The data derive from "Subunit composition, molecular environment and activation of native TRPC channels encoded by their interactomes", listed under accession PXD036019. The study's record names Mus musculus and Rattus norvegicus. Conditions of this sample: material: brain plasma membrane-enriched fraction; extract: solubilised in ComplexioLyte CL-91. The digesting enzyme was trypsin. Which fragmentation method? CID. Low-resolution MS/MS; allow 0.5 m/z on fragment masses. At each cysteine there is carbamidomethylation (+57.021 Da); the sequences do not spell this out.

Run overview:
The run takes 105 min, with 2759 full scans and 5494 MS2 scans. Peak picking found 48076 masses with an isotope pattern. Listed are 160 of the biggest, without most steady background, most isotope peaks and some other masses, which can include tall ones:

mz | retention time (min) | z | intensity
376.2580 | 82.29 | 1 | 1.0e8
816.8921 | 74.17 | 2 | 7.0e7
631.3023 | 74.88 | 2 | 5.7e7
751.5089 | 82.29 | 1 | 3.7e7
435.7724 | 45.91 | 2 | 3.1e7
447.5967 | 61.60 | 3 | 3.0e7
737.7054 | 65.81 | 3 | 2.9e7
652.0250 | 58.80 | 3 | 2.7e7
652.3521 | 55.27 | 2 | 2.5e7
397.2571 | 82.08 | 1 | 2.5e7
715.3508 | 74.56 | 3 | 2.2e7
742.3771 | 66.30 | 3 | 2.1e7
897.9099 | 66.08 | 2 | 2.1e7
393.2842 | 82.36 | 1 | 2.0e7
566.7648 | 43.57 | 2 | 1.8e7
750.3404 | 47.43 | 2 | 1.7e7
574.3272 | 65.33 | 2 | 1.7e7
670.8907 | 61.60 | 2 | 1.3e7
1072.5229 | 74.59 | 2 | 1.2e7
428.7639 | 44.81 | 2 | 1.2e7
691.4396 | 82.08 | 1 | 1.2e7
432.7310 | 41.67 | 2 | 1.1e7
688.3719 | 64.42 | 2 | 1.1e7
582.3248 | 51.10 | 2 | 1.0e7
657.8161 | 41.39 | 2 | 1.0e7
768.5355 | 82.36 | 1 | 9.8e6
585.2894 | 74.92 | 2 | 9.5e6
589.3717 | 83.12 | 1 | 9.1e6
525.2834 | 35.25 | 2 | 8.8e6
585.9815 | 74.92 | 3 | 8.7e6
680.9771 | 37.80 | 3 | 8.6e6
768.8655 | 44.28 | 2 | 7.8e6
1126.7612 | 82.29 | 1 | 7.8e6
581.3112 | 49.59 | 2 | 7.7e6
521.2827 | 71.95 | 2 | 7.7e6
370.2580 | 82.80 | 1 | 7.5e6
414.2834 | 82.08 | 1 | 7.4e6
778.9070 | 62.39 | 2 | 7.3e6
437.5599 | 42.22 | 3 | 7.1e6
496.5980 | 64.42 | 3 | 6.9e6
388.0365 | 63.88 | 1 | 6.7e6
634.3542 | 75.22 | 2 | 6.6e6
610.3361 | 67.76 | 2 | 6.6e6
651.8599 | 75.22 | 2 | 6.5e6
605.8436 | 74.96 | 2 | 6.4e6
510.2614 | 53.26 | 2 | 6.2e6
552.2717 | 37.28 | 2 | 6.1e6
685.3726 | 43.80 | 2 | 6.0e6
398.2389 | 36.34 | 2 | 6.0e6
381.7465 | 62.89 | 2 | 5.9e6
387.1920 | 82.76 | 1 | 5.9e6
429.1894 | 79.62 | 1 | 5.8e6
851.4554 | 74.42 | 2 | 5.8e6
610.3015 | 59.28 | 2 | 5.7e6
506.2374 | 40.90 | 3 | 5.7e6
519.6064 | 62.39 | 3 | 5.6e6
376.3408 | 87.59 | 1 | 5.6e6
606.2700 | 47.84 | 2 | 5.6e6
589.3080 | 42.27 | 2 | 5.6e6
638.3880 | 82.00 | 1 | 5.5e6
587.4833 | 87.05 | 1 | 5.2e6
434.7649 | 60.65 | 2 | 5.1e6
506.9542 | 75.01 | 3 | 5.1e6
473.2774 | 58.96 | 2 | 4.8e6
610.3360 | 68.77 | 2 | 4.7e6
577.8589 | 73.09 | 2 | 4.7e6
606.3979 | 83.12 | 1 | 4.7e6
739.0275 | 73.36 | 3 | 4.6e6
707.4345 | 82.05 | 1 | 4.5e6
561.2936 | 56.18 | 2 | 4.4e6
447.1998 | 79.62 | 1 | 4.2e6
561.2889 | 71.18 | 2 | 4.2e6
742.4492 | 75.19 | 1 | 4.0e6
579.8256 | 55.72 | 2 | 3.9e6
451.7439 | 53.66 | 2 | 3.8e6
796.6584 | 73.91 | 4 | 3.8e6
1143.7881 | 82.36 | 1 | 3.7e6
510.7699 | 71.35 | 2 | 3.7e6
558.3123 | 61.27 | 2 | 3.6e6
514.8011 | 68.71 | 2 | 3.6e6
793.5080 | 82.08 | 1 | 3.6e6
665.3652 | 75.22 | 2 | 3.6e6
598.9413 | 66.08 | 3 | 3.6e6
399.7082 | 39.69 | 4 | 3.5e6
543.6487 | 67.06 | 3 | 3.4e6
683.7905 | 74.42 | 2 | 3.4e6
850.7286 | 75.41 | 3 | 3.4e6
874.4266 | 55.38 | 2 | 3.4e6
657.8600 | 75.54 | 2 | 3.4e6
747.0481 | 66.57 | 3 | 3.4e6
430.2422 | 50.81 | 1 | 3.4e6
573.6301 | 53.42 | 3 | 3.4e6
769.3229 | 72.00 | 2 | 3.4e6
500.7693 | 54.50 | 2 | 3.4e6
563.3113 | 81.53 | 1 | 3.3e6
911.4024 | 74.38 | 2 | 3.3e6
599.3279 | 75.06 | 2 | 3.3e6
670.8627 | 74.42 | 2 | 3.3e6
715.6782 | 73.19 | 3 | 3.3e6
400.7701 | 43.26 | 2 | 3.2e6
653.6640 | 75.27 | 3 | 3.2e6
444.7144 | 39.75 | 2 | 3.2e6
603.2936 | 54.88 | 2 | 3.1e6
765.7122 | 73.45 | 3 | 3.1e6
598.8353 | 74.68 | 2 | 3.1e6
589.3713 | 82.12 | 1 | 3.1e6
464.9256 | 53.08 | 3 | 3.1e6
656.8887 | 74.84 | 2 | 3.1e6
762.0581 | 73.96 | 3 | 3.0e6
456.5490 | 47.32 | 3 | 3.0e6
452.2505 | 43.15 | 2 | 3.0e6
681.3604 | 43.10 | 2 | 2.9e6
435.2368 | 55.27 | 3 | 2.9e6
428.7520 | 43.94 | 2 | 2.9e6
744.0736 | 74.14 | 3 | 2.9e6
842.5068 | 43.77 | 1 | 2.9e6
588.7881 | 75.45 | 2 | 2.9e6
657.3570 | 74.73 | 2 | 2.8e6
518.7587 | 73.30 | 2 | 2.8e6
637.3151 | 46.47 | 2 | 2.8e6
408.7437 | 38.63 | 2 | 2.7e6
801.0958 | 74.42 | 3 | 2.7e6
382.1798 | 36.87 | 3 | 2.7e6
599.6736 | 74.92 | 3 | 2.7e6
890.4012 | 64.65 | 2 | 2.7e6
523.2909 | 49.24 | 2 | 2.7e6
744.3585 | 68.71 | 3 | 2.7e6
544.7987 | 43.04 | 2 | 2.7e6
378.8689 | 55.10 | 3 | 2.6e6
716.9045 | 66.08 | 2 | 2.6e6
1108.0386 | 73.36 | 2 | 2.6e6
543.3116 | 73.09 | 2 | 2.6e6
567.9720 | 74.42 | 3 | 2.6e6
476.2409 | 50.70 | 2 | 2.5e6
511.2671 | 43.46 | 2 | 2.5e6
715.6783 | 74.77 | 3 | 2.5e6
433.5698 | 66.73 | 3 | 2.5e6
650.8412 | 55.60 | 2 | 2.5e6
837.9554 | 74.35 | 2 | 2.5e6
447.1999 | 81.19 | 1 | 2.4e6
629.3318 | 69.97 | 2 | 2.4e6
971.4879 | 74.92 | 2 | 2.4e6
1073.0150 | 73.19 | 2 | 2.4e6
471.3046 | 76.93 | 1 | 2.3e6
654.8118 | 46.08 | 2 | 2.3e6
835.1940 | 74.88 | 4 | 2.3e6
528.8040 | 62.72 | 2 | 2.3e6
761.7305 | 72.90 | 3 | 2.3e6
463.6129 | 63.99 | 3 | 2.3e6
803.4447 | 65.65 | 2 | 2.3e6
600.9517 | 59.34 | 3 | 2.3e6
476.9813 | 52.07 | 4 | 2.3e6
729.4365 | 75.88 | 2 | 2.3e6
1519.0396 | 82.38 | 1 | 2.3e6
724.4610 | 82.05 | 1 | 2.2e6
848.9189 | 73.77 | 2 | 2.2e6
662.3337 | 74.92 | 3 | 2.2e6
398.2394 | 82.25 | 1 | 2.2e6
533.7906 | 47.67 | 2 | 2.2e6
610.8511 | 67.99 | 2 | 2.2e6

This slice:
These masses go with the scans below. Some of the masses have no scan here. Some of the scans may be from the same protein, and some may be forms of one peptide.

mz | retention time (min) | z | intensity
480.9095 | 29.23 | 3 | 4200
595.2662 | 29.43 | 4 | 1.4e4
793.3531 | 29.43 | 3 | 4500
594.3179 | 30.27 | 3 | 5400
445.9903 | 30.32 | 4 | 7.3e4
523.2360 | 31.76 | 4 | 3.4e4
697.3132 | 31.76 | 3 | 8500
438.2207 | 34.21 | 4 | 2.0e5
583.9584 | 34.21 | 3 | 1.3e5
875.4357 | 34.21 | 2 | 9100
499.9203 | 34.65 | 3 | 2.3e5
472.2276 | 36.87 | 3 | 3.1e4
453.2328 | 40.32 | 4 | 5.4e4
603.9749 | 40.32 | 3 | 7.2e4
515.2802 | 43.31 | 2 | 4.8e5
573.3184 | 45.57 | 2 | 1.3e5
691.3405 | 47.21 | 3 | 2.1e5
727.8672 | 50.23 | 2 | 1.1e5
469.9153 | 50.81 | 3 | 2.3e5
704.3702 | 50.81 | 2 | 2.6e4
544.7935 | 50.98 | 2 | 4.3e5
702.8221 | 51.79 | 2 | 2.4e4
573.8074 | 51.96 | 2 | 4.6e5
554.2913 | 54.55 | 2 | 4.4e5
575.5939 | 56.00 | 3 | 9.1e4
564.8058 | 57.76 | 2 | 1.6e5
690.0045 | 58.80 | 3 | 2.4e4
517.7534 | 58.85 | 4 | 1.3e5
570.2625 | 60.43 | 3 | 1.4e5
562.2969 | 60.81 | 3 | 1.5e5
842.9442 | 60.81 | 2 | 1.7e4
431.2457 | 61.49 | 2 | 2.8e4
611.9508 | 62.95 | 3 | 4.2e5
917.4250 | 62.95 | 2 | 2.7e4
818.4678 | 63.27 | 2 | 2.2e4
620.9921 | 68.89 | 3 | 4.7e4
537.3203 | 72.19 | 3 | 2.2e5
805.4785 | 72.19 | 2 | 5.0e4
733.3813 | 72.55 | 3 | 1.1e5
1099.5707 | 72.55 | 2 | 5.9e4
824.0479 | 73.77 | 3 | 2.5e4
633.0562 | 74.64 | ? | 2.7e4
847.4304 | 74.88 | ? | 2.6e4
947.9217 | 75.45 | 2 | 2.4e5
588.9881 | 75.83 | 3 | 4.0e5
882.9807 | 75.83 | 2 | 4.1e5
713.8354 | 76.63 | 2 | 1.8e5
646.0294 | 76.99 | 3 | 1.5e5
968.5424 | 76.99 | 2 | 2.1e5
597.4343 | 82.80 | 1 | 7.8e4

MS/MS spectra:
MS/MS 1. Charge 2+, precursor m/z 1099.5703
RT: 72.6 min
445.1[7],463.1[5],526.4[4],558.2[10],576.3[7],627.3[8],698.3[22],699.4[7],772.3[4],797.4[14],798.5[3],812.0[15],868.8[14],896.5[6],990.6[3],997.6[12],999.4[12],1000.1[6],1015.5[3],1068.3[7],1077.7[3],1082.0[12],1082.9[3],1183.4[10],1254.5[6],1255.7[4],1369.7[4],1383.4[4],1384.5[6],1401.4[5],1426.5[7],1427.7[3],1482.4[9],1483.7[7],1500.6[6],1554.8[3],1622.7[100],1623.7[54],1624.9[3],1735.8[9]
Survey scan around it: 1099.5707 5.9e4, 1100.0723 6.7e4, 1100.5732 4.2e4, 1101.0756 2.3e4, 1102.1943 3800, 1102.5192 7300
Matched peaks:
  445.1 b4-H2O
  463.1 b4
  558.2 b5-H2O
  576.3 b5
  627.3 y5
  698.3 y6
  699.4 y6 isotope
  772.3 b7
  797.4 y7
  798.5 y7 isotope
  812.0 y16++
  868.8 y17++
  896.5 y8
  990.6 y19-H2O++
  997.6 y9 or b10-H2O
  999.4 y19++
  1015.5 b10
  1068.3 y10
  1183.4 y11
  1254.5 y12
  1255.7 y12 isotope
  1369.7 y13
  1401.4 b14
  1426.5 y14
  1427.7 y14 isotope
  1500.6 b15
  1554.8 b16-NH3
  1622.7 y16
  1623.7 y16 isotope
  1735.8 y17
Likeliest peptide: TVYVLPVGDADATVVATTSYR (prob. 99%)

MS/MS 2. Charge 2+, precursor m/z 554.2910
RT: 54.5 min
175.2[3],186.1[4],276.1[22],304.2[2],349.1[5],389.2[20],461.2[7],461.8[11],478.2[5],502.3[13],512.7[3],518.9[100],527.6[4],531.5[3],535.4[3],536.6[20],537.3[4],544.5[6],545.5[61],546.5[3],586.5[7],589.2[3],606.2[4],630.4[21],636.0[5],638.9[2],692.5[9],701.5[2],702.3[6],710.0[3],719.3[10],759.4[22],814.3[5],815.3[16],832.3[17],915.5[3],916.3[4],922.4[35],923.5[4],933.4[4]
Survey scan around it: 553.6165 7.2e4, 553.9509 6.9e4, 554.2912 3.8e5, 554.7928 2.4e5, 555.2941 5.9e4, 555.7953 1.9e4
Matched peaks:
  175.2 y1
  186.1 b2
  276.1 y2
  349.1 b3
  389.2 y3
  461.2 b4-NH3
  461.8 y7++
  478.2 b4
  502.3 y4
  518.9 y8++
  545.5 precursor-H2O++
  589.2 b5-NH3
  606.2 b5
  630.4 y5
  701.5 b6-H2O
  702.3 b6-NH3
  719.3 b6
  759.4 y6
  814.3 b7-H2O
  815.3 b7-NH3
  832.3 b7
  915.5 b8-H2O
  916.3 b8-NH3
  922.4 y7
  923.5 y7 isotope
  933.4 b8
Likeliest peptide: ANYEQLLTR (prob. 99%)

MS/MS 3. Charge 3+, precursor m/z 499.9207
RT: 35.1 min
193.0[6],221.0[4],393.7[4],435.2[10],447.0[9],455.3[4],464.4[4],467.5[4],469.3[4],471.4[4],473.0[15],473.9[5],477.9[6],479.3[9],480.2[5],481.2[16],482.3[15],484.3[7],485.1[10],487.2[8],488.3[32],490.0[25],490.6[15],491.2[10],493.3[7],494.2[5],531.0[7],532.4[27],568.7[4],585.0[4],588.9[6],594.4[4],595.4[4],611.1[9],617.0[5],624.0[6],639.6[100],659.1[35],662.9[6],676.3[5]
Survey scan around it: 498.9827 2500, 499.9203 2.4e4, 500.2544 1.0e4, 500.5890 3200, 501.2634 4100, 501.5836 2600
Matched peaks: no ion series assigned
Likeliest peptide: no peptide assigned

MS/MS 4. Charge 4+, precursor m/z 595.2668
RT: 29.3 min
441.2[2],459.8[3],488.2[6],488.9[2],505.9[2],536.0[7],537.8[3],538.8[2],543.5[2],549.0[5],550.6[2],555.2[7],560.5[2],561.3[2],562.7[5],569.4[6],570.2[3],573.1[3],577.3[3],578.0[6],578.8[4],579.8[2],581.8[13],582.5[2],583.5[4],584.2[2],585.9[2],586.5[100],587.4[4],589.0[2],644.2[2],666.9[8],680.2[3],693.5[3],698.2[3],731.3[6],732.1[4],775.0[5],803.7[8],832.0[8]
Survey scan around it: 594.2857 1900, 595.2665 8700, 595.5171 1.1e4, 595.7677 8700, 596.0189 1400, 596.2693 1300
Matched peaks: no ion series assigned
Likeliest peptide: EKAEEEGGSEEEVGDKSPQESK (prob. 90%)

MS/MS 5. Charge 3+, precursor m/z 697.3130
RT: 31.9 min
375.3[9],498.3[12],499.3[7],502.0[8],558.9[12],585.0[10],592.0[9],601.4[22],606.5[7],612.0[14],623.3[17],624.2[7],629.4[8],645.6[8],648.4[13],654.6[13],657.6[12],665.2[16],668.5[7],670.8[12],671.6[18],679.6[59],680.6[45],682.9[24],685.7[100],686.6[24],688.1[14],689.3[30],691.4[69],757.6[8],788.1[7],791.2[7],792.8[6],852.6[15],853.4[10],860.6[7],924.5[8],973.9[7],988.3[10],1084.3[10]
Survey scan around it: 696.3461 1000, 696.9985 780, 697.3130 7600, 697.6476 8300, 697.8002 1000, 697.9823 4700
Matched peaks:
  375.3 y3
  498.3 b4-H2O
  558.9 y9++
  601.4 y5
  623.3 y10++
  654.6 y16+++
  688.1 y11++
  691.4 precursor-H2O+++
  788.1 y13++
  852.6 y14++
  988.3 y8
Likeliest peptide: EEKEEAEEKEEEPEVEK (prob. 99%)

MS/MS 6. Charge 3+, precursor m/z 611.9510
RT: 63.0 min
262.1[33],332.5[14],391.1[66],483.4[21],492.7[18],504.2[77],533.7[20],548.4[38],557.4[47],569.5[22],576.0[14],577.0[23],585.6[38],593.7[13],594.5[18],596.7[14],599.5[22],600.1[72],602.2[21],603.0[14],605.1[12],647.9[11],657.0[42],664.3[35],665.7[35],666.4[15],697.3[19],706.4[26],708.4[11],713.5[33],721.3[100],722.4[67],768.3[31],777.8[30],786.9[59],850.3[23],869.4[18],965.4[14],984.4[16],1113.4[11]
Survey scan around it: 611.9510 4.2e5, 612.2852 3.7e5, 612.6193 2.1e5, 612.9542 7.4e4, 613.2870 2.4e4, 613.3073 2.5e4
Matched peaks:
  262.1 y2
  391.1 y3
  483.4 y8++
  492.7 b9++
  504.2 y4
  533.7 y9++
  548.4 b10-H2O++
  557.4 b10++
  569.5 y10++
  577.0 b11-H2O++
  585.6 b11++
  605.1 y11++
  657.0 b12-H2O++
  664.3 y5
  665.7 b12++
  697.3 b6
  713.5 b13-H2O++
  721.3 y6
  768.3 b7
  850.3 y7
  869.4 b8
  965.4 y8
  984.4 b9
  1113.4 b10
Likeliest peptide: FDLHLAATDEGCLESR (prob. 99%)

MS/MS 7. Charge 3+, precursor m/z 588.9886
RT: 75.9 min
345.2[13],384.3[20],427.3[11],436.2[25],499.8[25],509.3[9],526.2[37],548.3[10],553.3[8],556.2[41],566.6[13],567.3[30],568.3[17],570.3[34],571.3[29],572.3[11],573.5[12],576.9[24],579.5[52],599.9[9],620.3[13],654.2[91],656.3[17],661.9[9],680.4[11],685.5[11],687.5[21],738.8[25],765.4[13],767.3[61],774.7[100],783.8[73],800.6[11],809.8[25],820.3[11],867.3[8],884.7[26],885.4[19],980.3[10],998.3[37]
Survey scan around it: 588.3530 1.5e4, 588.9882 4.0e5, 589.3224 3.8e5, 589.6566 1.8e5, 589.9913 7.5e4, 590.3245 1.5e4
Matched peaks:
  384.3 y7++
  427.3 b4
  436.2 y4
  499.8 b11++
  526.2 b5
  548.3 y11++
  556.2 b12++
  567.3 y5
  599.9 b13++
  620.3 y13++
  654.2 y6
  656.3 b14-H2O++
  738.8 b15++
  765.4 b16-H2O++
  767.3 y7
  774.7 b16++
  783.8 y16++
  809.8 b17++
Likeliest peptide: VVLDVGSGTGILSMFAAK (prob. 99%)

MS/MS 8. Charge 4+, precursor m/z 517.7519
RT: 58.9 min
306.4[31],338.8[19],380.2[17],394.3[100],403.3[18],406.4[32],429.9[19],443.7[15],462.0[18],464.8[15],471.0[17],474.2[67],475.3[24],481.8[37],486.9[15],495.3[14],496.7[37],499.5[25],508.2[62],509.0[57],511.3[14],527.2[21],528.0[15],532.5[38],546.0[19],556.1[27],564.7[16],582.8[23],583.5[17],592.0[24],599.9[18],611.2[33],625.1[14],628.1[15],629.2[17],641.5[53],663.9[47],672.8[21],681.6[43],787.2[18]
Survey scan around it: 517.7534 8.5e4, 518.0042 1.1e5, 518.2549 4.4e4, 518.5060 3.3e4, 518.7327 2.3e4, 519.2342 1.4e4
Matched peaks:
  306.4 y5++
  394.3 b6++
  403.3 y3
  406.4 y7++
  443.7 b7++
  471.0 y8++
  474.2 y4
  475.3 y4 isotope
  508.2 b8++
  527.2 y9++
  532.5 b13+++
  546.0 b4
  564.7 b9++
  592.0 y10++
  599.9 y15+++
  611.2 y5
  629.2 b10++
  641.5 y11++
  672.8 b11++
  787.2 b6
Likeliest peptide: [Gln->pyro-Glu]-QCHHLQVEIESLHAVER (prob. 90%)

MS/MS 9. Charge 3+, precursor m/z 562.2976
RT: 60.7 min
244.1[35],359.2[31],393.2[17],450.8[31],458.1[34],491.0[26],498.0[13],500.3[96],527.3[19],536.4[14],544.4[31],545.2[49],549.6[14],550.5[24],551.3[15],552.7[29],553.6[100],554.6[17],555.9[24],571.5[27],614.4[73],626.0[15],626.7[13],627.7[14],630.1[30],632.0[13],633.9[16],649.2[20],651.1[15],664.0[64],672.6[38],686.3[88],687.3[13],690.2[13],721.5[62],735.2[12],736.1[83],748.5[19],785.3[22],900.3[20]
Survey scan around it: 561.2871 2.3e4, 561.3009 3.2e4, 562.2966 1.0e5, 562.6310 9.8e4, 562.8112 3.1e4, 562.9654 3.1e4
Matched peaks:
  244.1 y2
  359.2 y3
  393.2 y7++
  450.8 b8++
  458.1 y4
  491.0 y13+++ or b9-H2O++
  500.3 b9++
  614.4 b11++
  626.7 y11++
  664.0 b12++
  686.3 y6
  687.3 y6 isotope
  690.2 b6
  721.5 b13++
  736.1 y13++
  785.3 y7 or y14++
  900.3 b8
Likeliest peptide: DVAM[Oxidation]KEPLVDIVDPK (prob. 99%)

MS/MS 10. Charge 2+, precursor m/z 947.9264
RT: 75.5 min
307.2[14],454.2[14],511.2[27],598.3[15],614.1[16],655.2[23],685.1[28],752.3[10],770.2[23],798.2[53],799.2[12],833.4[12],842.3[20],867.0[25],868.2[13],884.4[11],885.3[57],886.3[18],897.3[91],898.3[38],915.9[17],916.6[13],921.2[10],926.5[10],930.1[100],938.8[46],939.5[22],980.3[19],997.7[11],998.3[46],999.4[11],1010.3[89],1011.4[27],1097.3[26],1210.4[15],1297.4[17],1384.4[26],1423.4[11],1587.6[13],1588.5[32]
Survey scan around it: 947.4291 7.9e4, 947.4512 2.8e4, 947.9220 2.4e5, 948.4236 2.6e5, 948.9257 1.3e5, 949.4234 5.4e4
Matched peaks:
  307.2 y2
  454.2 y3
  511.2 y4
  598.3 y5 or y11++
  655.2 y6
  884.4 y8 or a9
  938.8 precursor-H2O++
  1297.4 b13
  1384.4 b14
  1423.4 b15-H2O
  1588.5 b16
Likeliest peptide: VDDELGALVVDNGSGM[Oxidation]CK (prob. 90%)

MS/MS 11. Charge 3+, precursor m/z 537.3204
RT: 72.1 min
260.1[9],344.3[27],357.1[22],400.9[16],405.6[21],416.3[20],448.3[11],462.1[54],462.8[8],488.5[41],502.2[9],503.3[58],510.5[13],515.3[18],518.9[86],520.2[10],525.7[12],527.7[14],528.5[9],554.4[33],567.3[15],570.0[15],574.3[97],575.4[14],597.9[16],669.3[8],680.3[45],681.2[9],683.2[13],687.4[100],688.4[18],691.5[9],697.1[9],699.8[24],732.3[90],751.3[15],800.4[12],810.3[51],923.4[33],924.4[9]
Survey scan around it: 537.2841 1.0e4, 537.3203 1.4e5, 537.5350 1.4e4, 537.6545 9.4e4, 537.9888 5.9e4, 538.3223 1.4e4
Matched peaks:
  260.1 y2
  344.3 b7++
  357.1 y6++
  400.9 b8++
  405.6 y7++
  462.1 y8++
  669.3 b7-H2O
  687.4 b7
  688.4 b7 isotope
  732.3 b14++
  800.4 b8
  810.3 y7
  923.4 y8
  924.4 y8 isotope
Likeliest peptide: KVTASLSLPDPQILK (prob. 99%)

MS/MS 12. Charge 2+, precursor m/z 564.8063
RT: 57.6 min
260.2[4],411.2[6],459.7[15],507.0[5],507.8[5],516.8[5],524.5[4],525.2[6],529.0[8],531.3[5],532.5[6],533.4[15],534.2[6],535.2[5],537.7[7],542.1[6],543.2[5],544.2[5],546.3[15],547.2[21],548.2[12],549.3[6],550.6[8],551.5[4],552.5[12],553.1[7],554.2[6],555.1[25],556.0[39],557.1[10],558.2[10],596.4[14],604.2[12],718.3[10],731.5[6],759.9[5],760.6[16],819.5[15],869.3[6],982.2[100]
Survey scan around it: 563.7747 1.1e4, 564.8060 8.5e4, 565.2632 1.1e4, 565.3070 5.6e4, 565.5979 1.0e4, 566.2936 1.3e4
Matched peaks:
  260.2 y2
  411.2 b4
  459.7 y8++
  525.2 b5
  533.4 y4
  534.2 y4 isotope
  556.0 precursor-H2O++
  596.4 b6
  604.2 y5
  718.3 y6
  819.5 y7
  869.3 b8
  982.2 b9
Likeliest peptide: [Gln->pyro-Glu]-QVVTNACLIK (prob. 99%)

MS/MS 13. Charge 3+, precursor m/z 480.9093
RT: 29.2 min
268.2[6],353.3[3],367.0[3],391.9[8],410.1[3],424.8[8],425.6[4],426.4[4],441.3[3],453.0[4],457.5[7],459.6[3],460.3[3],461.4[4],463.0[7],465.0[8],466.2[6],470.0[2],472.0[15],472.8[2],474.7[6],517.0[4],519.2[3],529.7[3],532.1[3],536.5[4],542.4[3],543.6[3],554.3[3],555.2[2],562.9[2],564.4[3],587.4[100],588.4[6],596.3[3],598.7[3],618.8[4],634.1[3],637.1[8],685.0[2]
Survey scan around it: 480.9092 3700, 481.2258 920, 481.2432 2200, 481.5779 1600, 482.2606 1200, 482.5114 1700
Matched peaks:
  268.2 b3
  424.8 y12+++
  587.4 y11++
  637.1 y12++
Likeliest peptide: APVPGAQ[Deamidated]NSSEARR (prob. 65%); else APVPGAQN[Deamidated]SSEARR (prob. 30%)

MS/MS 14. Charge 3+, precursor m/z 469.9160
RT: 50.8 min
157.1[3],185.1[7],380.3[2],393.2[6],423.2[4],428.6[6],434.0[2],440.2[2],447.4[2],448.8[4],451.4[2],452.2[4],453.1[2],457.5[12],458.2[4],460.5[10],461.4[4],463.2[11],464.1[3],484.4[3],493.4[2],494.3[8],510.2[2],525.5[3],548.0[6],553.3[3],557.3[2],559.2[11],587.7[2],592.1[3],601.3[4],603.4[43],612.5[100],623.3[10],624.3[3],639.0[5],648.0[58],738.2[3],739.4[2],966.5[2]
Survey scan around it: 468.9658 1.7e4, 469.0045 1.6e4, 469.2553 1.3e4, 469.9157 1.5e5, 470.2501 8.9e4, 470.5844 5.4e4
Matched peaks:
  157.1 a2
  185.1 b2
  393.2 b7++
  423.2 y3
  457.5 b8++
  493.4 b9++
  494.3 y4
  548.0 y9++
  557.3 b5
  603.4 y10-H2O++
  612.5 y10++
  623.3 y5
  624.3 y5 isotope
  648.0 y11++
  738.2 y6
  739.4 y6 isotope
  966.5 y8
Likeliest peptide: LAEKDLDEAYLK (prob. 99%)

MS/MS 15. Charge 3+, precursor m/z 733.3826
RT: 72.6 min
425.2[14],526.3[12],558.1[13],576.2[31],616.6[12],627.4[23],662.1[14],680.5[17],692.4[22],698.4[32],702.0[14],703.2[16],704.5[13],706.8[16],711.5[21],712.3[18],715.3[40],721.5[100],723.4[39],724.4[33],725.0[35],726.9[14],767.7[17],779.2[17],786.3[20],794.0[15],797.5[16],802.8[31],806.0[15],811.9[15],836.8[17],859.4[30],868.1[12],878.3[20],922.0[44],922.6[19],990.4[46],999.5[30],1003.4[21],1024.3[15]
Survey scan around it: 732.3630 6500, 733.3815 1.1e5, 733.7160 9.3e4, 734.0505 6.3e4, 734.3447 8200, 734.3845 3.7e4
The same neutral mass as scan 1, in a different charge state and at about the same time. Recurring here: that scan's b5, y5, y6, y7, y16++ and y19++.
Matched peaks:
  425.2 y3
  526.3 y4
  576.2 b5
  627.4 y5
  692.4 b14-H2O++
  698.4 y6
  786.3 b16++
  797.5 y7
  811.9 y16++
  922.0 b19-H2O++
  999.5 y19++
Likeliest peptide: TVYVLPVGDADATVVATTSYR (prob. 90%)

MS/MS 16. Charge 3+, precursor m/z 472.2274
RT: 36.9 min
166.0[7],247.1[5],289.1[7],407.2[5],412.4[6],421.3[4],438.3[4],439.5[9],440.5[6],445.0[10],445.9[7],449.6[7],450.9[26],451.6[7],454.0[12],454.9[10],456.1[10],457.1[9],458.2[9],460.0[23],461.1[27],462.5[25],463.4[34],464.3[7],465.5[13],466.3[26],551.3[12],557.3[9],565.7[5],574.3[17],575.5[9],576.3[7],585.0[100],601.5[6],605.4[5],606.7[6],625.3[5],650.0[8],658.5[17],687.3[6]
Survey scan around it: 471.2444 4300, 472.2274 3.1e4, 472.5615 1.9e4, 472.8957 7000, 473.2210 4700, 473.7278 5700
Matched peaks:
  247.1 b2
  289.1 y3
  421.3 b7++
  439.5 y12+++
  461.1 y5
  466.3 precursor-H2O+++
  557.3 y6-NH3
  574.3 y6
  585.0 y11++
  658.5 y12++
  687.3 y7
Likeliest peptide: VM[Oxidation]SQEHLLGDGGR (prob. 99%)

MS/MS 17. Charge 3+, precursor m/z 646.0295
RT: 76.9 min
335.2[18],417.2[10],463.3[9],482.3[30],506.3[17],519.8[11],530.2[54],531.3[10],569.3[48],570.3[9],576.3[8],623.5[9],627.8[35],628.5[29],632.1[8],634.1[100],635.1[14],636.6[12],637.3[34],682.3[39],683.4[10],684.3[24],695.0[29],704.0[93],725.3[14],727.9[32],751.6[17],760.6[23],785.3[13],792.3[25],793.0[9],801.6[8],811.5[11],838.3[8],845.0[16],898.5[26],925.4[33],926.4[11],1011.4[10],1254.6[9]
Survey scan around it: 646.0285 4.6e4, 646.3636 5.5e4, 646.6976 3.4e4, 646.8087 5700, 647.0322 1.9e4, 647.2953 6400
Matched peaks:
  335.2 y3
  417.2 b4
  463.3 y8++
  482.3 y4
  506.3 b10++
  519.8 y9++
  530.2 b5
  531.3 b5 isotope
  569.3 y5
  570.3 y5 isotope
  576.3 y10++
  627.8 b12++
  682.3 y6
  683.4 y6 isotope
  684.3 b13++
  695.0 y13-H2O++
  704.0 y13++
  727.9 b14++
  760.6 y14++
  785.3 b8
  792.3 b15-H2O++
  801.6 b15++
  811.5 y7
  845.0 b16++
  898.5 b9
  925.4 y8
  926.4 y8 isotope
  1011.4 b10
  1254.6 b12
Likeliest peptide: VGFLLPSAIINEISFSTK (prob. 99%)

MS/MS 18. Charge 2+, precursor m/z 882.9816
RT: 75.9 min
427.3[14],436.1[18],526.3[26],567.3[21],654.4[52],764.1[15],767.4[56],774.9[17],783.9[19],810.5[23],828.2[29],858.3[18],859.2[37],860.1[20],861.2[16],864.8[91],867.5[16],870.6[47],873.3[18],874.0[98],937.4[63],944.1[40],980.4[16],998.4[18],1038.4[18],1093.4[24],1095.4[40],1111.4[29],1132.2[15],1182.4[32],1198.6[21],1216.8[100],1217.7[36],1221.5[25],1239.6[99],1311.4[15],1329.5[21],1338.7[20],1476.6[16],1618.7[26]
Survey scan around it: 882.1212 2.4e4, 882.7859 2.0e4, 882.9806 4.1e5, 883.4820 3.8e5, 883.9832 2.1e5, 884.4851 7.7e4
The same neutral mass as scan 7, in a different charge state and at about the same time. Recurring here: that scan's b4, b5, y4, y5, y6, y7 and y16++.
Matched peaks:
  427.3 b4
  436.1 y4
  526.3 b5
  567.3 y5
  654.4 y6
  767.4 y7
  774.9 y16-H2O++
  783.9 y16++
  810.5 b9-H2O
  828.2 b9
  867.5 b10-H2O
  874.0 precursor-H2O++
  937.4 y9
  980.4 b11-H2O
  998.4 b11
  1038.4 y10
  1093.4 b12-H2O
  1095.4 y11
  1111.4 b12
  1182.4 y12
  1198.6 b13
  1221.5 y13-H2O
  1239.6 y13
  1329.5 b14
  1338.7 y14
  1476.6 b15
  1618.7 b17
Likeliest peptide: VVLDVGSGTGILSMFAAK (prob. 99%)

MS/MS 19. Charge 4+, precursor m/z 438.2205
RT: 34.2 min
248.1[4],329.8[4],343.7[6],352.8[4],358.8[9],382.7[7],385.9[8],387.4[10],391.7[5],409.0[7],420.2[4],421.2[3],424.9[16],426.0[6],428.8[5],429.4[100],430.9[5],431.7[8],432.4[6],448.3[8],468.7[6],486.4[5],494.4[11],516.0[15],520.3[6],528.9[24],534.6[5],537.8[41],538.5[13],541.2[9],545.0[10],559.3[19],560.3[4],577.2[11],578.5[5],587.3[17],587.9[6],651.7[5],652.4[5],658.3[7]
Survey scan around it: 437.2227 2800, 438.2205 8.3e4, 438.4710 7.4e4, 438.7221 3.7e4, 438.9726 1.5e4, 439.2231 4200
Matched peaks:
  248.1 y2
  448.3 y4
  494.4 b8++
  528.9 b9-H2O++
  537.8 b9++
  559.3 y5-H2O or y10-H2O++
  577.2 y5
  587.3 b10++ or a5
Likeliest peptide: VSHKYENESVETVTK (prob. 99%)

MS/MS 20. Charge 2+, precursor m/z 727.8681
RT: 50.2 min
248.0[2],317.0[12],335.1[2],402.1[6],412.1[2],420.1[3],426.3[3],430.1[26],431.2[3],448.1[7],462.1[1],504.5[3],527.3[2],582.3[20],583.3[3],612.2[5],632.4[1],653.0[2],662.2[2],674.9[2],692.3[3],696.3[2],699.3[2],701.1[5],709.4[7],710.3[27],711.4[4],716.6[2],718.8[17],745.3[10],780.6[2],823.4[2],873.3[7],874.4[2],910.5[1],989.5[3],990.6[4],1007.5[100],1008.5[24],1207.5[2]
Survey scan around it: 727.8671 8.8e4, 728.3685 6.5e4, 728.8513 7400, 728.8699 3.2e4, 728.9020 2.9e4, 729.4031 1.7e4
Matched peaks:
  317.0 b3-H2O
  335.1 b3
  420.1 a4
  430.1 b4-H2O
  431.2 b4-H2O isotope
  448.1 b4
  504.5 y10++
  582.3 y6
  583.3 y6 isotope
  692.3 y7-H2O
  710.3 y7
  711.4 y7 isotope
  718.8 precursor-H2O++
  745.3 b7
  873.3 b8
  874.4 b8 isotope
  989.5 y10-H2O
  990.6 y10-NH3
  1007.5 y10
  1008.5 y10 isotope
Likeliest peptide: SCSIPSIKPPPGTN (prob. 99%)

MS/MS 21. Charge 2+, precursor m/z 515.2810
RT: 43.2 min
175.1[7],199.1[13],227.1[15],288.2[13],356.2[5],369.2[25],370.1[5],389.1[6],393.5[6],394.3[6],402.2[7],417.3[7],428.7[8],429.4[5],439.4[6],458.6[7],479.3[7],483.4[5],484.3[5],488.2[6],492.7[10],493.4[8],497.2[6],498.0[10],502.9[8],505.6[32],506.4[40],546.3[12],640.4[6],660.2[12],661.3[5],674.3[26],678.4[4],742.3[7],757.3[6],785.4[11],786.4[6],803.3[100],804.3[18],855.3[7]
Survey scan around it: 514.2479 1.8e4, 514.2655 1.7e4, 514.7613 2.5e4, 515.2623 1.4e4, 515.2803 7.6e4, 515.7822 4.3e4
Matched peaks:
  175.1 y1
  199.1 a2
  227.1 b2
  288.2 y2
  356.2 b3
  402.2 y6++
  417.3 y3
  506.4 precursor-H2O++
  546.3 y4
  674.3 y5
  742.3 b6
  785.4 y6-H2O
  803.3 y6
  804.3 y6 isotope
  855.3 b7
Likeliest peptide: LLEQEEIR (prob. 99%)

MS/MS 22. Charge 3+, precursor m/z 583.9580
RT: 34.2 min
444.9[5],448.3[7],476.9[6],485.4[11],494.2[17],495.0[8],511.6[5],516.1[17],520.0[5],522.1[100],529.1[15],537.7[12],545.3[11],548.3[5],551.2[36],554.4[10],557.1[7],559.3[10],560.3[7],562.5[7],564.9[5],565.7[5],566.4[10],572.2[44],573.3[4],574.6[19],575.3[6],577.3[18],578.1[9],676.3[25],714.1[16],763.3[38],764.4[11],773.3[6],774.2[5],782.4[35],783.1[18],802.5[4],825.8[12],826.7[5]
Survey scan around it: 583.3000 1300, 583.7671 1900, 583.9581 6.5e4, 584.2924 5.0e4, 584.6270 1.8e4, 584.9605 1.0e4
The same neutral mass as scan 19, in a different charge state and at about the same time. Recurring here: scan 19's b8++, b9++, y4 and y5.
Matched peaks:
  448.3 y4
  485.4 b8-H2O++
  494.2 b8++
  522.1 y13+++
  537.7 b9++
  551.2 y14+++
  559.3 y5-H2O or y10-H2O++
  577.3 y5
  676.3 y6
  714.1 y12++
  763.3 y7
  764.4 y7 isotope
  782.4 y13++
  802.5 b14++
  825.8 y14++
Likeliest peptide: VSHKYENESVETVTK (prob. 99%)

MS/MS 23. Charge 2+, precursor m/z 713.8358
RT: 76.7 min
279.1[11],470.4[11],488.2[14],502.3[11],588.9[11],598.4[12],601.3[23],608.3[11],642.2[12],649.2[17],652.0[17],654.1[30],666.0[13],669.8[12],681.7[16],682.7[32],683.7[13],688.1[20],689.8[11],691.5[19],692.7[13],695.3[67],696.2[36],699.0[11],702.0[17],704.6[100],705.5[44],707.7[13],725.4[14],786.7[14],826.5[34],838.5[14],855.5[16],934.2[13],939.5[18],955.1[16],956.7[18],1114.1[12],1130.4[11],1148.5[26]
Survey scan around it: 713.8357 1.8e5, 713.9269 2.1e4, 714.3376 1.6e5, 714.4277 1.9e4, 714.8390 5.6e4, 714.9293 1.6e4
Matched peaks: no ion series assigned
Likeliest peptide: unknown

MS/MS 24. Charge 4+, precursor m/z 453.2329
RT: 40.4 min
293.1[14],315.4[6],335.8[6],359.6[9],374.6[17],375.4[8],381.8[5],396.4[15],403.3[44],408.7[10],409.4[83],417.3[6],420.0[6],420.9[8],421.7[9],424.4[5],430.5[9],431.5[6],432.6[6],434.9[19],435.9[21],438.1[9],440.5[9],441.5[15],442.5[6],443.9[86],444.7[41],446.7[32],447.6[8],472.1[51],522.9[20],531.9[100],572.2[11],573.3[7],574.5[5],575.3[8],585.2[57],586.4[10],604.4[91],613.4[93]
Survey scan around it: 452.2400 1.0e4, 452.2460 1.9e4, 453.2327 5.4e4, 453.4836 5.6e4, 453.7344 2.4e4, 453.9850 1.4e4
Matched peaks:
  293.1 b5++
  396.4 y7++
  403.3 b7++
  409.4 y11+++
  472.1 b4
  531.9 y10++ or b14+++
  585.2 b5
  586.4 b5 isotope
  613.4 y11++
Likeliest peptide: RGEEIYGTISM[Oxidation]KPNAK (prob. 90%)

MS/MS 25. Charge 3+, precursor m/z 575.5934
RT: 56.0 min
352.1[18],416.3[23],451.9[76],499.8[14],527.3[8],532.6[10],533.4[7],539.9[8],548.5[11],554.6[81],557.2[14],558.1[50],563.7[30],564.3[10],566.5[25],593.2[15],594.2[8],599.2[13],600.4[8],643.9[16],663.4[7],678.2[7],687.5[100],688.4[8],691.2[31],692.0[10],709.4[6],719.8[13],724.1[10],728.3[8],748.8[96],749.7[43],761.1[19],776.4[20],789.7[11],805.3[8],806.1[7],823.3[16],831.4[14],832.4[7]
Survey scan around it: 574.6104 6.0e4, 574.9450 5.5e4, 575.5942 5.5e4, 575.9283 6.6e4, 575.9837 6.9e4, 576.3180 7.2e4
Matched peaks:
  352.1 b3
  416.3 y6++
  451.9 y7++
  558.1 y9++
  593.2 y10++ or b6-H2O
  643.9 y11++
  678.2 y12-H2O++
  687.5 y12++
  761.1 y13++
  789.7 y14++ or b14++
  805.3 b8-H2O
  823.3 b8
  831.4 y6
  832.4 y6 isotope
Likeliest peptide: M[Oxidation]GFSTAPDAPYTHWK (prob. 99%)

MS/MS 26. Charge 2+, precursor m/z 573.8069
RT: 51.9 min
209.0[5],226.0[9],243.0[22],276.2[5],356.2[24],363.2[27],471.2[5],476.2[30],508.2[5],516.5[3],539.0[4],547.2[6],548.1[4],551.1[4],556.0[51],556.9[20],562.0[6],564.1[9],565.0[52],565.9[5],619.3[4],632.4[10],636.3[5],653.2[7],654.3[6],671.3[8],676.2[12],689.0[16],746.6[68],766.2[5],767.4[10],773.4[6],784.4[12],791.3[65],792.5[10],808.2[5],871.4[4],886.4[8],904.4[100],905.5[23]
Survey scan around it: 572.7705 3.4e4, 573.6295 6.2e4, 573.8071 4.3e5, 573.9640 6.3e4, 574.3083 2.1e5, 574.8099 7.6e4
Matched peaks:
  226.0 b2-NH3
  243.0 b2
  276.2 y2
  356.2 b3
  363.2 y3
  471.2 b4
  476.2 y4
  565.0 precursor-H2O++
  653.2 b6-H2O
  671.3 b6
  676.2 y6
  766.2 b7-H2O
  767.4 b7-NH3
  773.4 y7-H2O
  784.4 b7
  791.3 y7
  792.5 y7 isotope
  871.4 b8
  886.4 y8-H2O
  904.4 y8
  905.5 y8 isotope
Likeliest peptide: NQIDTVLSTR (prob. 99%)

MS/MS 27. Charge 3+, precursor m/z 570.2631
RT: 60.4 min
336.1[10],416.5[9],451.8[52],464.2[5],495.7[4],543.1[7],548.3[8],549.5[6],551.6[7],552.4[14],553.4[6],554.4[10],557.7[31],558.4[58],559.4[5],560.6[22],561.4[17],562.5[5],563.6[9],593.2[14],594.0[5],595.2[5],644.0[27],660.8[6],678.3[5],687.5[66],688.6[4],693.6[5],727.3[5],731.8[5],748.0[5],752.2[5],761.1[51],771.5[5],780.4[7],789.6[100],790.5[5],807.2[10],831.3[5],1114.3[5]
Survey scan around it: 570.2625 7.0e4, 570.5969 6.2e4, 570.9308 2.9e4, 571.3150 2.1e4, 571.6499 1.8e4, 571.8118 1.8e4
Against scan 25, this peptide measures about 15.99 Da lighter. Recurring here: scan 25's y6, y6++, y7++, y9++, y11++, y12++ and y13++. Moved by the same mass: that scan's b3 to 336.1, b8 to 807.2.
Matched peaks:
  336.1 b3
  416.5 y6++
  451.8 y7++
  554.4 y4-NH3
  557.7 y9++
  560.6 b11-H2O++
  593.2 y10++
  595.2 b6
  644.0 y11++
  678.3 y12-H2O++
  687.5 y12++
  761.1 y13++
  780.4 y14-H2O++
  789.6 y14++
  807.2 b8
  831.3 y6
  1114.3 y9
Likeliest peptide: MGFSTAPDAPYTHWK (prob. 99%)

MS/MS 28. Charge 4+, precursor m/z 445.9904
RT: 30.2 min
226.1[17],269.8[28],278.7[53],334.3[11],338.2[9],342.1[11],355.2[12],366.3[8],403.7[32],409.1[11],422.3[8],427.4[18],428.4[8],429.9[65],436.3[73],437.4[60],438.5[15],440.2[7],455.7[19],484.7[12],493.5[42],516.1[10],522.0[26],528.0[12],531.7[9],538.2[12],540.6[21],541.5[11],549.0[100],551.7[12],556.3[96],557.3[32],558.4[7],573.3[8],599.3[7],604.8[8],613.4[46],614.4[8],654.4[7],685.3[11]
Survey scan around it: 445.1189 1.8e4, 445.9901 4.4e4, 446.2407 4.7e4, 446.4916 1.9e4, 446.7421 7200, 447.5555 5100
Matched peaks:
  226.1 y2-H2O
  278.7 y5++
  366.3 b10+++
  403.7 y11+++
  427.4 b8-H2O++
  436.3 b8++
  440.2 b4-H2O
  455.7 y8++
  484.7 b9++
  549.0 b10++
  556.3 y5
  557.3 y5 isotope
  573.3 b5
  613.4 b11++
  685.3 y6
Likeliest peptide: AKEEDKGLPQEPSKPK (prob. 99%)

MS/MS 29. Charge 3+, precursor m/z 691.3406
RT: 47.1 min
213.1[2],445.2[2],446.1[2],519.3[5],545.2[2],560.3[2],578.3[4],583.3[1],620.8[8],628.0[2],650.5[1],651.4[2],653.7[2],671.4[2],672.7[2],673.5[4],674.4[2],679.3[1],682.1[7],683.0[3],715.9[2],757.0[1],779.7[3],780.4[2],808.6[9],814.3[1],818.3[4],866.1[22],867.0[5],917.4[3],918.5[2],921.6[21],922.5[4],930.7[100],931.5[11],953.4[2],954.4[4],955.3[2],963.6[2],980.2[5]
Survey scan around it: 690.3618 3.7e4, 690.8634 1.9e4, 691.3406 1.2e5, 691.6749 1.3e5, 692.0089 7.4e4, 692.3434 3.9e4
Matched peaks:
  213.1 b2
  620.8 y16+++
  780.4 y13++
  808.6 y14++
  866.1 y15++
  921.6 y16-H2O++
  930.7 y16++
  963.6 b17++
  980.2 y17++
Likeliest peptide: IVENGQERVEVEEDGELK (prob. 99%)

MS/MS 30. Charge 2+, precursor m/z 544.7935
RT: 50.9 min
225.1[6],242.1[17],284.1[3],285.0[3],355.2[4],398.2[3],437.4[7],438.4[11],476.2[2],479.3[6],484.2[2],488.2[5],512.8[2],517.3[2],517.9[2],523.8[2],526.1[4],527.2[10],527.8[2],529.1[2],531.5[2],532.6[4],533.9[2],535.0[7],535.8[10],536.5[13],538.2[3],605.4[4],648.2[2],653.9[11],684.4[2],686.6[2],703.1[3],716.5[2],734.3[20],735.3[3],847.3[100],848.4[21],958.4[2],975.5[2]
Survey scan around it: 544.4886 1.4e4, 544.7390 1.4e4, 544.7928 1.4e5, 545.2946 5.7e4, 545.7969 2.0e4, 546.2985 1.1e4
Matched peaks:
  225.1 b2-NH3
  242.1 b2
  355.2 b3
  479.3 y8-H2O++
  484.2 b4
  488.2 y8++
  535.8 precursor-H2O++
  536.5 precursor-NH3++
  605.4 y5
  716.5 y6-H2O
  734.3 y6
  735.3 y6 isotope
  847.3 y7
  848.4 y7 isotope
  958.4 y8-NH3
  975.5 y8
Likeliest peptide: IQLEEDITK (prob. 50%); else IQLEEDLTK (prob. 50%)

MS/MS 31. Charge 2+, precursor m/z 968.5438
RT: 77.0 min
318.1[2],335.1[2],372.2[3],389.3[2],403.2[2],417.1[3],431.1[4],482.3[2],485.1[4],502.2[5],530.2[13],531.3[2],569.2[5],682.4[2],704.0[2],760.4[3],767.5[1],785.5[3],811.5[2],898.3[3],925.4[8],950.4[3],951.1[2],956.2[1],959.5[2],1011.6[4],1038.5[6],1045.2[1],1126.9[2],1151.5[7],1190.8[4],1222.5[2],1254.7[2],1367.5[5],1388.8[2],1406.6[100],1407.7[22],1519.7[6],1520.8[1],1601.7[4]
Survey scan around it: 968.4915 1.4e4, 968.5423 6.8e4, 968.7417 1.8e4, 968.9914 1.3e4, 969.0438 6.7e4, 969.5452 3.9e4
Same neutral mass as scan 17, in a different charge state and at about the same time. The peaks in common include that scan's b9, b10, y3, y4, y5, y8, y13++ and y14++.
Matched peaks:
  335.1 y3
  417.1 b4
  482.3 y4
  502.2 a5
  530.2 b5
  531.3 b5 isotope
  569.2 y5
  704.0 y13++
  760.4 y14++
  785.5 b8
  898.3 b9
  925.4 y8
  1011.6 b10
  1038.5 y9
  1151.5 y10
  1222.5 y11
  1367.5 b13
  1388.8 y13-H2O
  1406.6 y13
  1407.7 y13 isotope
  1519.7 y14
  1520.8 y14 isotope
  1601.7 b15
Likeliest peptide: VGFLLPSAIINEISFSTK (prob. 99%)

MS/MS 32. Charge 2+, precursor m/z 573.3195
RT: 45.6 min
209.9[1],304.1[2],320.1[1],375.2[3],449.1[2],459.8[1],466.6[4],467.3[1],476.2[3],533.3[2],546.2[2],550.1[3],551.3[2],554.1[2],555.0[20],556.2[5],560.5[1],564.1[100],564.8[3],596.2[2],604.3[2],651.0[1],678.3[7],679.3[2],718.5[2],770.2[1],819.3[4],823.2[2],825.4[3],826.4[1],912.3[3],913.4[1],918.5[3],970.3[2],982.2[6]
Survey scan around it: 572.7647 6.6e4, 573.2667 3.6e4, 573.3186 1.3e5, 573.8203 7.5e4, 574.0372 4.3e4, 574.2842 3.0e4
Matched peaks:
  564.1 precursor-H2O++
  819.3 y7
  918.5 y8
Likeliest peptide: QVVTNACLIK (prob. 99%)

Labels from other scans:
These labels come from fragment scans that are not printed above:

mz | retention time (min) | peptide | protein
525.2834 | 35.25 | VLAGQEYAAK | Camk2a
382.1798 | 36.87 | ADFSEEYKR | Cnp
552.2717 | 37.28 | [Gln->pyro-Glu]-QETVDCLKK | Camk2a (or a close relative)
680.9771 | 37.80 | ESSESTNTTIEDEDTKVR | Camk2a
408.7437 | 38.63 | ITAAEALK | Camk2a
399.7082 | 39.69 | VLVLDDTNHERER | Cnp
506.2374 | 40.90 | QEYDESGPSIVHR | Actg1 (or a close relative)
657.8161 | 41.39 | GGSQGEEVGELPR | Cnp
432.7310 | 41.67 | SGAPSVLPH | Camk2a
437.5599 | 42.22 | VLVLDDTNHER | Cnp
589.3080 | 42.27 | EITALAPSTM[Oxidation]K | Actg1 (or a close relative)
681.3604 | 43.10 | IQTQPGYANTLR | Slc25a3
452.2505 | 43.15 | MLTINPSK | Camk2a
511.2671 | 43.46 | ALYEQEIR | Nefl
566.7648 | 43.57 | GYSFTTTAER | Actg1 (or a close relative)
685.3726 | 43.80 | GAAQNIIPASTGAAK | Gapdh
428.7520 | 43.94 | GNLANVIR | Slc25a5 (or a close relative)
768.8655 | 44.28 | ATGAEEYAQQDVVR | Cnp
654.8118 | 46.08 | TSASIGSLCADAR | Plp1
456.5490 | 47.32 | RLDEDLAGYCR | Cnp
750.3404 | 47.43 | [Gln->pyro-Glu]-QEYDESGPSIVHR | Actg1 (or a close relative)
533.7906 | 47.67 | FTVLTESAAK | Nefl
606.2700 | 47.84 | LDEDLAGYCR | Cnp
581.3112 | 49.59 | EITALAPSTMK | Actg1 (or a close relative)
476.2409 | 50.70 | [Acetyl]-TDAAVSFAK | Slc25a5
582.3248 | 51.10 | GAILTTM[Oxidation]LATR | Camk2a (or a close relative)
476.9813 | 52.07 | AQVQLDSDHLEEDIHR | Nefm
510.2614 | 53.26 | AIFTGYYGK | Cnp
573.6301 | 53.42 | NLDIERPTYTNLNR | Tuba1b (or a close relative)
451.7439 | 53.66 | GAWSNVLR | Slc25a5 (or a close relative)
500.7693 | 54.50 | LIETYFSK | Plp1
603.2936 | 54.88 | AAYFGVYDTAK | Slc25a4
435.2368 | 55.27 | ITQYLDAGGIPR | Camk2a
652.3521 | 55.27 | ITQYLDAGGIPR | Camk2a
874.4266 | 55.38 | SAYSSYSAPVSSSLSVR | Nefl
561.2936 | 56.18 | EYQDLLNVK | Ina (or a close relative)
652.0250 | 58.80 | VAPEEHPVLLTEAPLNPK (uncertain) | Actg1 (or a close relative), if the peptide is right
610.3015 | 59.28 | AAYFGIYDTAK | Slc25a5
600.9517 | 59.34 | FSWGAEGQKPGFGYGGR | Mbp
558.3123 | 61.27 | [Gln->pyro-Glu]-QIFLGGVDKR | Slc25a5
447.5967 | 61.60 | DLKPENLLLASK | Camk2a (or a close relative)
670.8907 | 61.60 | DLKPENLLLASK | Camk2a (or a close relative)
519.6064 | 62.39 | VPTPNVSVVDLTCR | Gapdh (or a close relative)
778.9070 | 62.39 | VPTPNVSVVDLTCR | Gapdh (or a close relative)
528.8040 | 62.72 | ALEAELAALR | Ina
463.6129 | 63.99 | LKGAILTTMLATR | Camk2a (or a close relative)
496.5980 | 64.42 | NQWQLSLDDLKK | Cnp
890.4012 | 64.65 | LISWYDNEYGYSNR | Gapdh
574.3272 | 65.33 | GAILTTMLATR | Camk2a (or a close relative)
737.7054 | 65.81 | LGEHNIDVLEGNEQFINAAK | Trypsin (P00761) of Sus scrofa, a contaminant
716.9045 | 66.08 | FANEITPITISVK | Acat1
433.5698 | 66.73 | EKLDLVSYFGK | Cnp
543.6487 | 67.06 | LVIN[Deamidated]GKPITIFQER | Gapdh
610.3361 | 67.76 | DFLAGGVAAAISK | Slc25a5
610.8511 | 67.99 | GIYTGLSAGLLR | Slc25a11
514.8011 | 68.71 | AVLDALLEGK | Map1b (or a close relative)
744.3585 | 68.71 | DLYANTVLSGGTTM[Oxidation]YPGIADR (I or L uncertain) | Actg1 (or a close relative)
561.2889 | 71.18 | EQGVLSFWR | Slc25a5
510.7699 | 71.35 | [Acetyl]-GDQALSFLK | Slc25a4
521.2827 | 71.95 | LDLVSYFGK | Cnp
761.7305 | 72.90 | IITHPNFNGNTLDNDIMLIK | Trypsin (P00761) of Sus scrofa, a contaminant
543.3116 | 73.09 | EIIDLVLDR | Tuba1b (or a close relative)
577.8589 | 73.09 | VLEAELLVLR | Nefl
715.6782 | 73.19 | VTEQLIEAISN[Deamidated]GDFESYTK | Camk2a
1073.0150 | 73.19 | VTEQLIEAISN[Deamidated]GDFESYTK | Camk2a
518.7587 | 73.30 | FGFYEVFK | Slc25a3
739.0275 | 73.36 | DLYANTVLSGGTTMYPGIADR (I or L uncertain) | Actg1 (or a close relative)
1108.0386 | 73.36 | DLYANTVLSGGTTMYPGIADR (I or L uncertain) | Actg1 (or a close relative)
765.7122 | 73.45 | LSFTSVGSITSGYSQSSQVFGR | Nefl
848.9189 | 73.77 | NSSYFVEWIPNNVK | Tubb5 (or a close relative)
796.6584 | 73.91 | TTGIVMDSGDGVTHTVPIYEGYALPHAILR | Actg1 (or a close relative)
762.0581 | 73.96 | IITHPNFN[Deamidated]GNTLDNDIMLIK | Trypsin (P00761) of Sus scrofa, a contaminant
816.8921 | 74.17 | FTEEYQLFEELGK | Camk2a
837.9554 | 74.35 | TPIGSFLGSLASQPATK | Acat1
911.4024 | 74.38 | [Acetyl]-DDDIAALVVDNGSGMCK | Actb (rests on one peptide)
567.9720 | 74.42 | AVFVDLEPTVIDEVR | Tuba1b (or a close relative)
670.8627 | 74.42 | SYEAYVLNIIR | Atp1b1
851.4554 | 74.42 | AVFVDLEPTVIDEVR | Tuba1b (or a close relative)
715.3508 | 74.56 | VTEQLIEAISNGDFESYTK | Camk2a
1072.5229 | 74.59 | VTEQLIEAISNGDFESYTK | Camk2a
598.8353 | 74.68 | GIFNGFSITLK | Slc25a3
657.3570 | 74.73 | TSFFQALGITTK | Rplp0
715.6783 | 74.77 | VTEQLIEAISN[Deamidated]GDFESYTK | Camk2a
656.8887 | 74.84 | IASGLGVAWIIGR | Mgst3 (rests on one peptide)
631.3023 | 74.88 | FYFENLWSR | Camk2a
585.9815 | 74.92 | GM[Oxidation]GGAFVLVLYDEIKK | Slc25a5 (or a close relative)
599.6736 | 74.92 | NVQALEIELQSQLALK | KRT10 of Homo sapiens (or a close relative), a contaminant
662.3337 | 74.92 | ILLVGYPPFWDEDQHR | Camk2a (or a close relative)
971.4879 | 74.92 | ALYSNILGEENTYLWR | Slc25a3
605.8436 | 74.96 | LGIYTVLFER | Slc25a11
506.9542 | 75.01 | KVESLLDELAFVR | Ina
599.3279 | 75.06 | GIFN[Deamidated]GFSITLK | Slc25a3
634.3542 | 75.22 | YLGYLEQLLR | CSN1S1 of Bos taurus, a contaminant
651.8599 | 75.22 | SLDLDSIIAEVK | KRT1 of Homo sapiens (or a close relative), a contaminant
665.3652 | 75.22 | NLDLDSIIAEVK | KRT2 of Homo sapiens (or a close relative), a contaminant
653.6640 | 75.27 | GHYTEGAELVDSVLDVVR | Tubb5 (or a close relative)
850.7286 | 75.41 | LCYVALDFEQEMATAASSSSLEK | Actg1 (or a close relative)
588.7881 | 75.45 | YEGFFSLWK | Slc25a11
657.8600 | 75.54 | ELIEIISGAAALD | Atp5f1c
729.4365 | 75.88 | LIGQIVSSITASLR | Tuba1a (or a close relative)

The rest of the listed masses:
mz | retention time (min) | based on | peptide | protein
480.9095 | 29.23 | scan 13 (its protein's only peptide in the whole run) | APVPGAQ[Deamidated]NSSEARR (site uncertain) | Stoml2 (rests on one peptide)
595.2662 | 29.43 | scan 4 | EKAEEEGGSEEEVGDKSPQESK | Nefm
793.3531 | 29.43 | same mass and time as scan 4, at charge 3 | EKAEEEGGSEEEVGDKSPQESK | Nefm
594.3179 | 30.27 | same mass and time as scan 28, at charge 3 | AKEEDKGLPQEPSKPK | Nefh
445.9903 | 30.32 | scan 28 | AKEEDKGLPQEPSKPK | Nefh
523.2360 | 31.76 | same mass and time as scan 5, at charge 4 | EEKEEAEEKEEEPEVEK | Nefm
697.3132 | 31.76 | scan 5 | EEKEEAEEKEEEPEVEK | Nefm
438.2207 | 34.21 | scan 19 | VSHKYENESVETVTK | Krt222
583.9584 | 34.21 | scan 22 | VSHKYENESVETVTK | Krt222
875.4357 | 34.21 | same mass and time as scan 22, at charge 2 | VSHKYENESVETVTK | Krt222
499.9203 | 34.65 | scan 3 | unlabelled | -
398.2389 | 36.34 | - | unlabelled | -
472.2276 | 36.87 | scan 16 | VM[Oxidation]SQEHLLGDGGR | Shisa7
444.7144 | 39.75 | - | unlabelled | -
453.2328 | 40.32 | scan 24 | RGEEIYGTISM[Oxidation]KPNAK | Prmt8
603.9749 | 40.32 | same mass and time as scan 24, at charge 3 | RGEEIYGTISM[Oxidation]KPNAK | Prmt8
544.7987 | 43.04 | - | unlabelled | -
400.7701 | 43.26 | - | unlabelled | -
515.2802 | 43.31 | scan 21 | LLEQEEIR | Krt222
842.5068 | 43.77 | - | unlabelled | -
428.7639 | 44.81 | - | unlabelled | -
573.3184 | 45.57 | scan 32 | QVVTNACLIK | Prmt8
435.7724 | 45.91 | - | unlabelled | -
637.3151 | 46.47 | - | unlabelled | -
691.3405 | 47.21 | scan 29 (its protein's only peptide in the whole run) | IVENGQERVEVEEDGELK | Dnajb3 (rests on one peptide)
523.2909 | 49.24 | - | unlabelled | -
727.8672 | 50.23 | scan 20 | SCSIPSIKPPPGTN | Krt222
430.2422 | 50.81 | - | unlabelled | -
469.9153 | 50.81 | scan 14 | LAEKDLDEAYLK | Shisa7
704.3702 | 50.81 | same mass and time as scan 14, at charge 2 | LAEKDLDEAYLK | Shisa7
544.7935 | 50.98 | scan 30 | IQLEEDITK (I or L uncertain) | Krt222
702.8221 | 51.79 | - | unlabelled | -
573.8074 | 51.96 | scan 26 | NQIDTVLSTR | Krt222
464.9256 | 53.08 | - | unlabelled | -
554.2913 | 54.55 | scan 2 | ANYEQLLTR | Krt222
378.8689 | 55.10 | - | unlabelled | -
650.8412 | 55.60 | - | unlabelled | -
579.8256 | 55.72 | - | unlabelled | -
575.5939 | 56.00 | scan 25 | M[Oxidation]GFSTAPDAPYTHWK | Prmt8
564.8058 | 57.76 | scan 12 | [Gln->pyro-Glu]-QVVTNACLIK | Prmt8
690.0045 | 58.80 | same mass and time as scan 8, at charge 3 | [Gln->pyro-Glu]-QCHHLQVEIESLHAVER | Krt222
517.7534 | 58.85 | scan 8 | [Gln->pyro-Glu]-QCHHLQVEIESLHAVER | Krt222
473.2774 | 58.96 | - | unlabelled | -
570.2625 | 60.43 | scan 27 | MGFSTAPDAPYTHWK | Prmt8
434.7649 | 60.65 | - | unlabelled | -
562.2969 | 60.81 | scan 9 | DVAM[Oxidation]KEPLVDIVDPK | Prmt8
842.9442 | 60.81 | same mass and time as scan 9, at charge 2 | DVAM[Oxidation]KEPLVDIVDPK | Prmt8
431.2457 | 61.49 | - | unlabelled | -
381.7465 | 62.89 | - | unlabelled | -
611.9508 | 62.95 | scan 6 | FDLHLAATDEGCLESR | Krt222
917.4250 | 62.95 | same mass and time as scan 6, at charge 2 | FDLHLAATDEGCLESR | Krt222
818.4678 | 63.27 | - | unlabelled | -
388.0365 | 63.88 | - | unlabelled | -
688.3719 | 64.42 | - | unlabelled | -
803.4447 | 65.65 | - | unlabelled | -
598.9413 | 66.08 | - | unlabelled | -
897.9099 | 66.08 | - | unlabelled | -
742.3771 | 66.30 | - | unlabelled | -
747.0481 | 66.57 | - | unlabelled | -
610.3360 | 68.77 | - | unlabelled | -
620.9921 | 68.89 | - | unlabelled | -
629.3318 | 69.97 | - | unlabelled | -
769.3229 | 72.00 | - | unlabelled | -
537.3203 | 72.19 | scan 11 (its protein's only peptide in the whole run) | KVTASLSLPDPQILK | Grn (rests on one peptide)
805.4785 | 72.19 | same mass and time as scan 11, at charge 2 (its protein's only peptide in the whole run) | KVTASLSLPDPQILK | Grn (rests on one peptide)
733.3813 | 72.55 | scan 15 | TVYVLPVGDADATVVATTSYR | Map6d1
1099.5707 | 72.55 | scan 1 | TVYVLPVGDADATVVATTSYR | Map6d1
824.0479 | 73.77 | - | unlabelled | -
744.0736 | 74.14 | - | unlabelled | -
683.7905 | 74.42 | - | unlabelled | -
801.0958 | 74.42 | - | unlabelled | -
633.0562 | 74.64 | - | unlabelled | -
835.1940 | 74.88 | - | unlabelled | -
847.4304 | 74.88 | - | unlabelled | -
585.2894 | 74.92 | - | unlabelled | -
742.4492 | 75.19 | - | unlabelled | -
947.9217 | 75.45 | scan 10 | VDDELGALVVDNGSGM[Oxidation]CK | a variant or close relative of Actg1
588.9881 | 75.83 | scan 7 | VVLDVGSGTGILSMFAAK | Prmt8
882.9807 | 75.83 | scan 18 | VVLDVGSGTGILSMFAAK | Prmt8
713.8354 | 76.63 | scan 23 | unlabelled | -
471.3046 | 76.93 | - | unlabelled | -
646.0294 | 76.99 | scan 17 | VGFLLPSAIINEISFSTK | Krt222
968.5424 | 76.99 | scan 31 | VGFLLPSAIINEISFSTK | Krt222
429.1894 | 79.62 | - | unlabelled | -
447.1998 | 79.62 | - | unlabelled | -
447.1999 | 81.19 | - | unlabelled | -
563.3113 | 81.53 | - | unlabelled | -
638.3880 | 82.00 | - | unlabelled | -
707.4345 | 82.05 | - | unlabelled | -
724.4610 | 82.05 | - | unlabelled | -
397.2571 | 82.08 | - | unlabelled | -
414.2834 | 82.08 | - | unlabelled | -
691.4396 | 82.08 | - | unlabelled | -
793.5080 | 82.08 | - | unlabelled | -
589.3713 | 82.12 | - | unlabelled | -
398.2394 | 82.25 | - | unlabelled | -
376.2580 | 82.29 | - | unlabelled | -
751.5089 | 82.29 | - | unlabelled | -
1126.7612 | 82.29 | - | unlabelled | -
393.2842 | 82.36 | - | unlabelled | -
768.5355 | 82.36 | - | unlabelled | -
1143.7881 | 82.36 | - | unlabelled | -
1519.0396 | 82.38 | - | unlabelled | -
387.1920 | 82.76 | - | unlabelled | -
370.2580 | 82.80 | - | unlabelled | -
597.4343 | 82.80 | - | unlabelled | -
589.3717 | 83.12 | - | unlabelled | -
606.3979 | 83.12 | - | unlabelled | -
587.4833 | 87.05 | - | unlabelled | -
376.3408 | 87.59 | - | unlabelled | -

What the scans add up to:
- Scans 2, 6, 8, 17, 19, 20, 21, 22, 26, 30 and 31: 9 peptides of RCG34143 (Krt222, A6HIX3). These scans cover residues 12-39, 61-77, 142-149, 168-200, 251-266 and 282-295 of its 295 residues.
- Scans 4 and 5: 2 peptides of Neurofilament medium polypeptide (Nefm, P12839). These scans cover residues 486-502 and 705-726 of its 846 residues.
- Scans 7, 9, 12, 18, 24, 25, 27 and 32: 5 peptides of Protein arginine N-methyltransferase 8 (Prmt8, Q6PAK3, Mus musculus). These scans cover residues 114-131, 252-276, 322-336 and 350-365 of its 394 residues.
- Scans 14 and 16: 2 peptides of Shisa family member 7 (Shisa7, D3ZPJ0). These scans cover residues 345-356 and 403-415 of its 558 residues.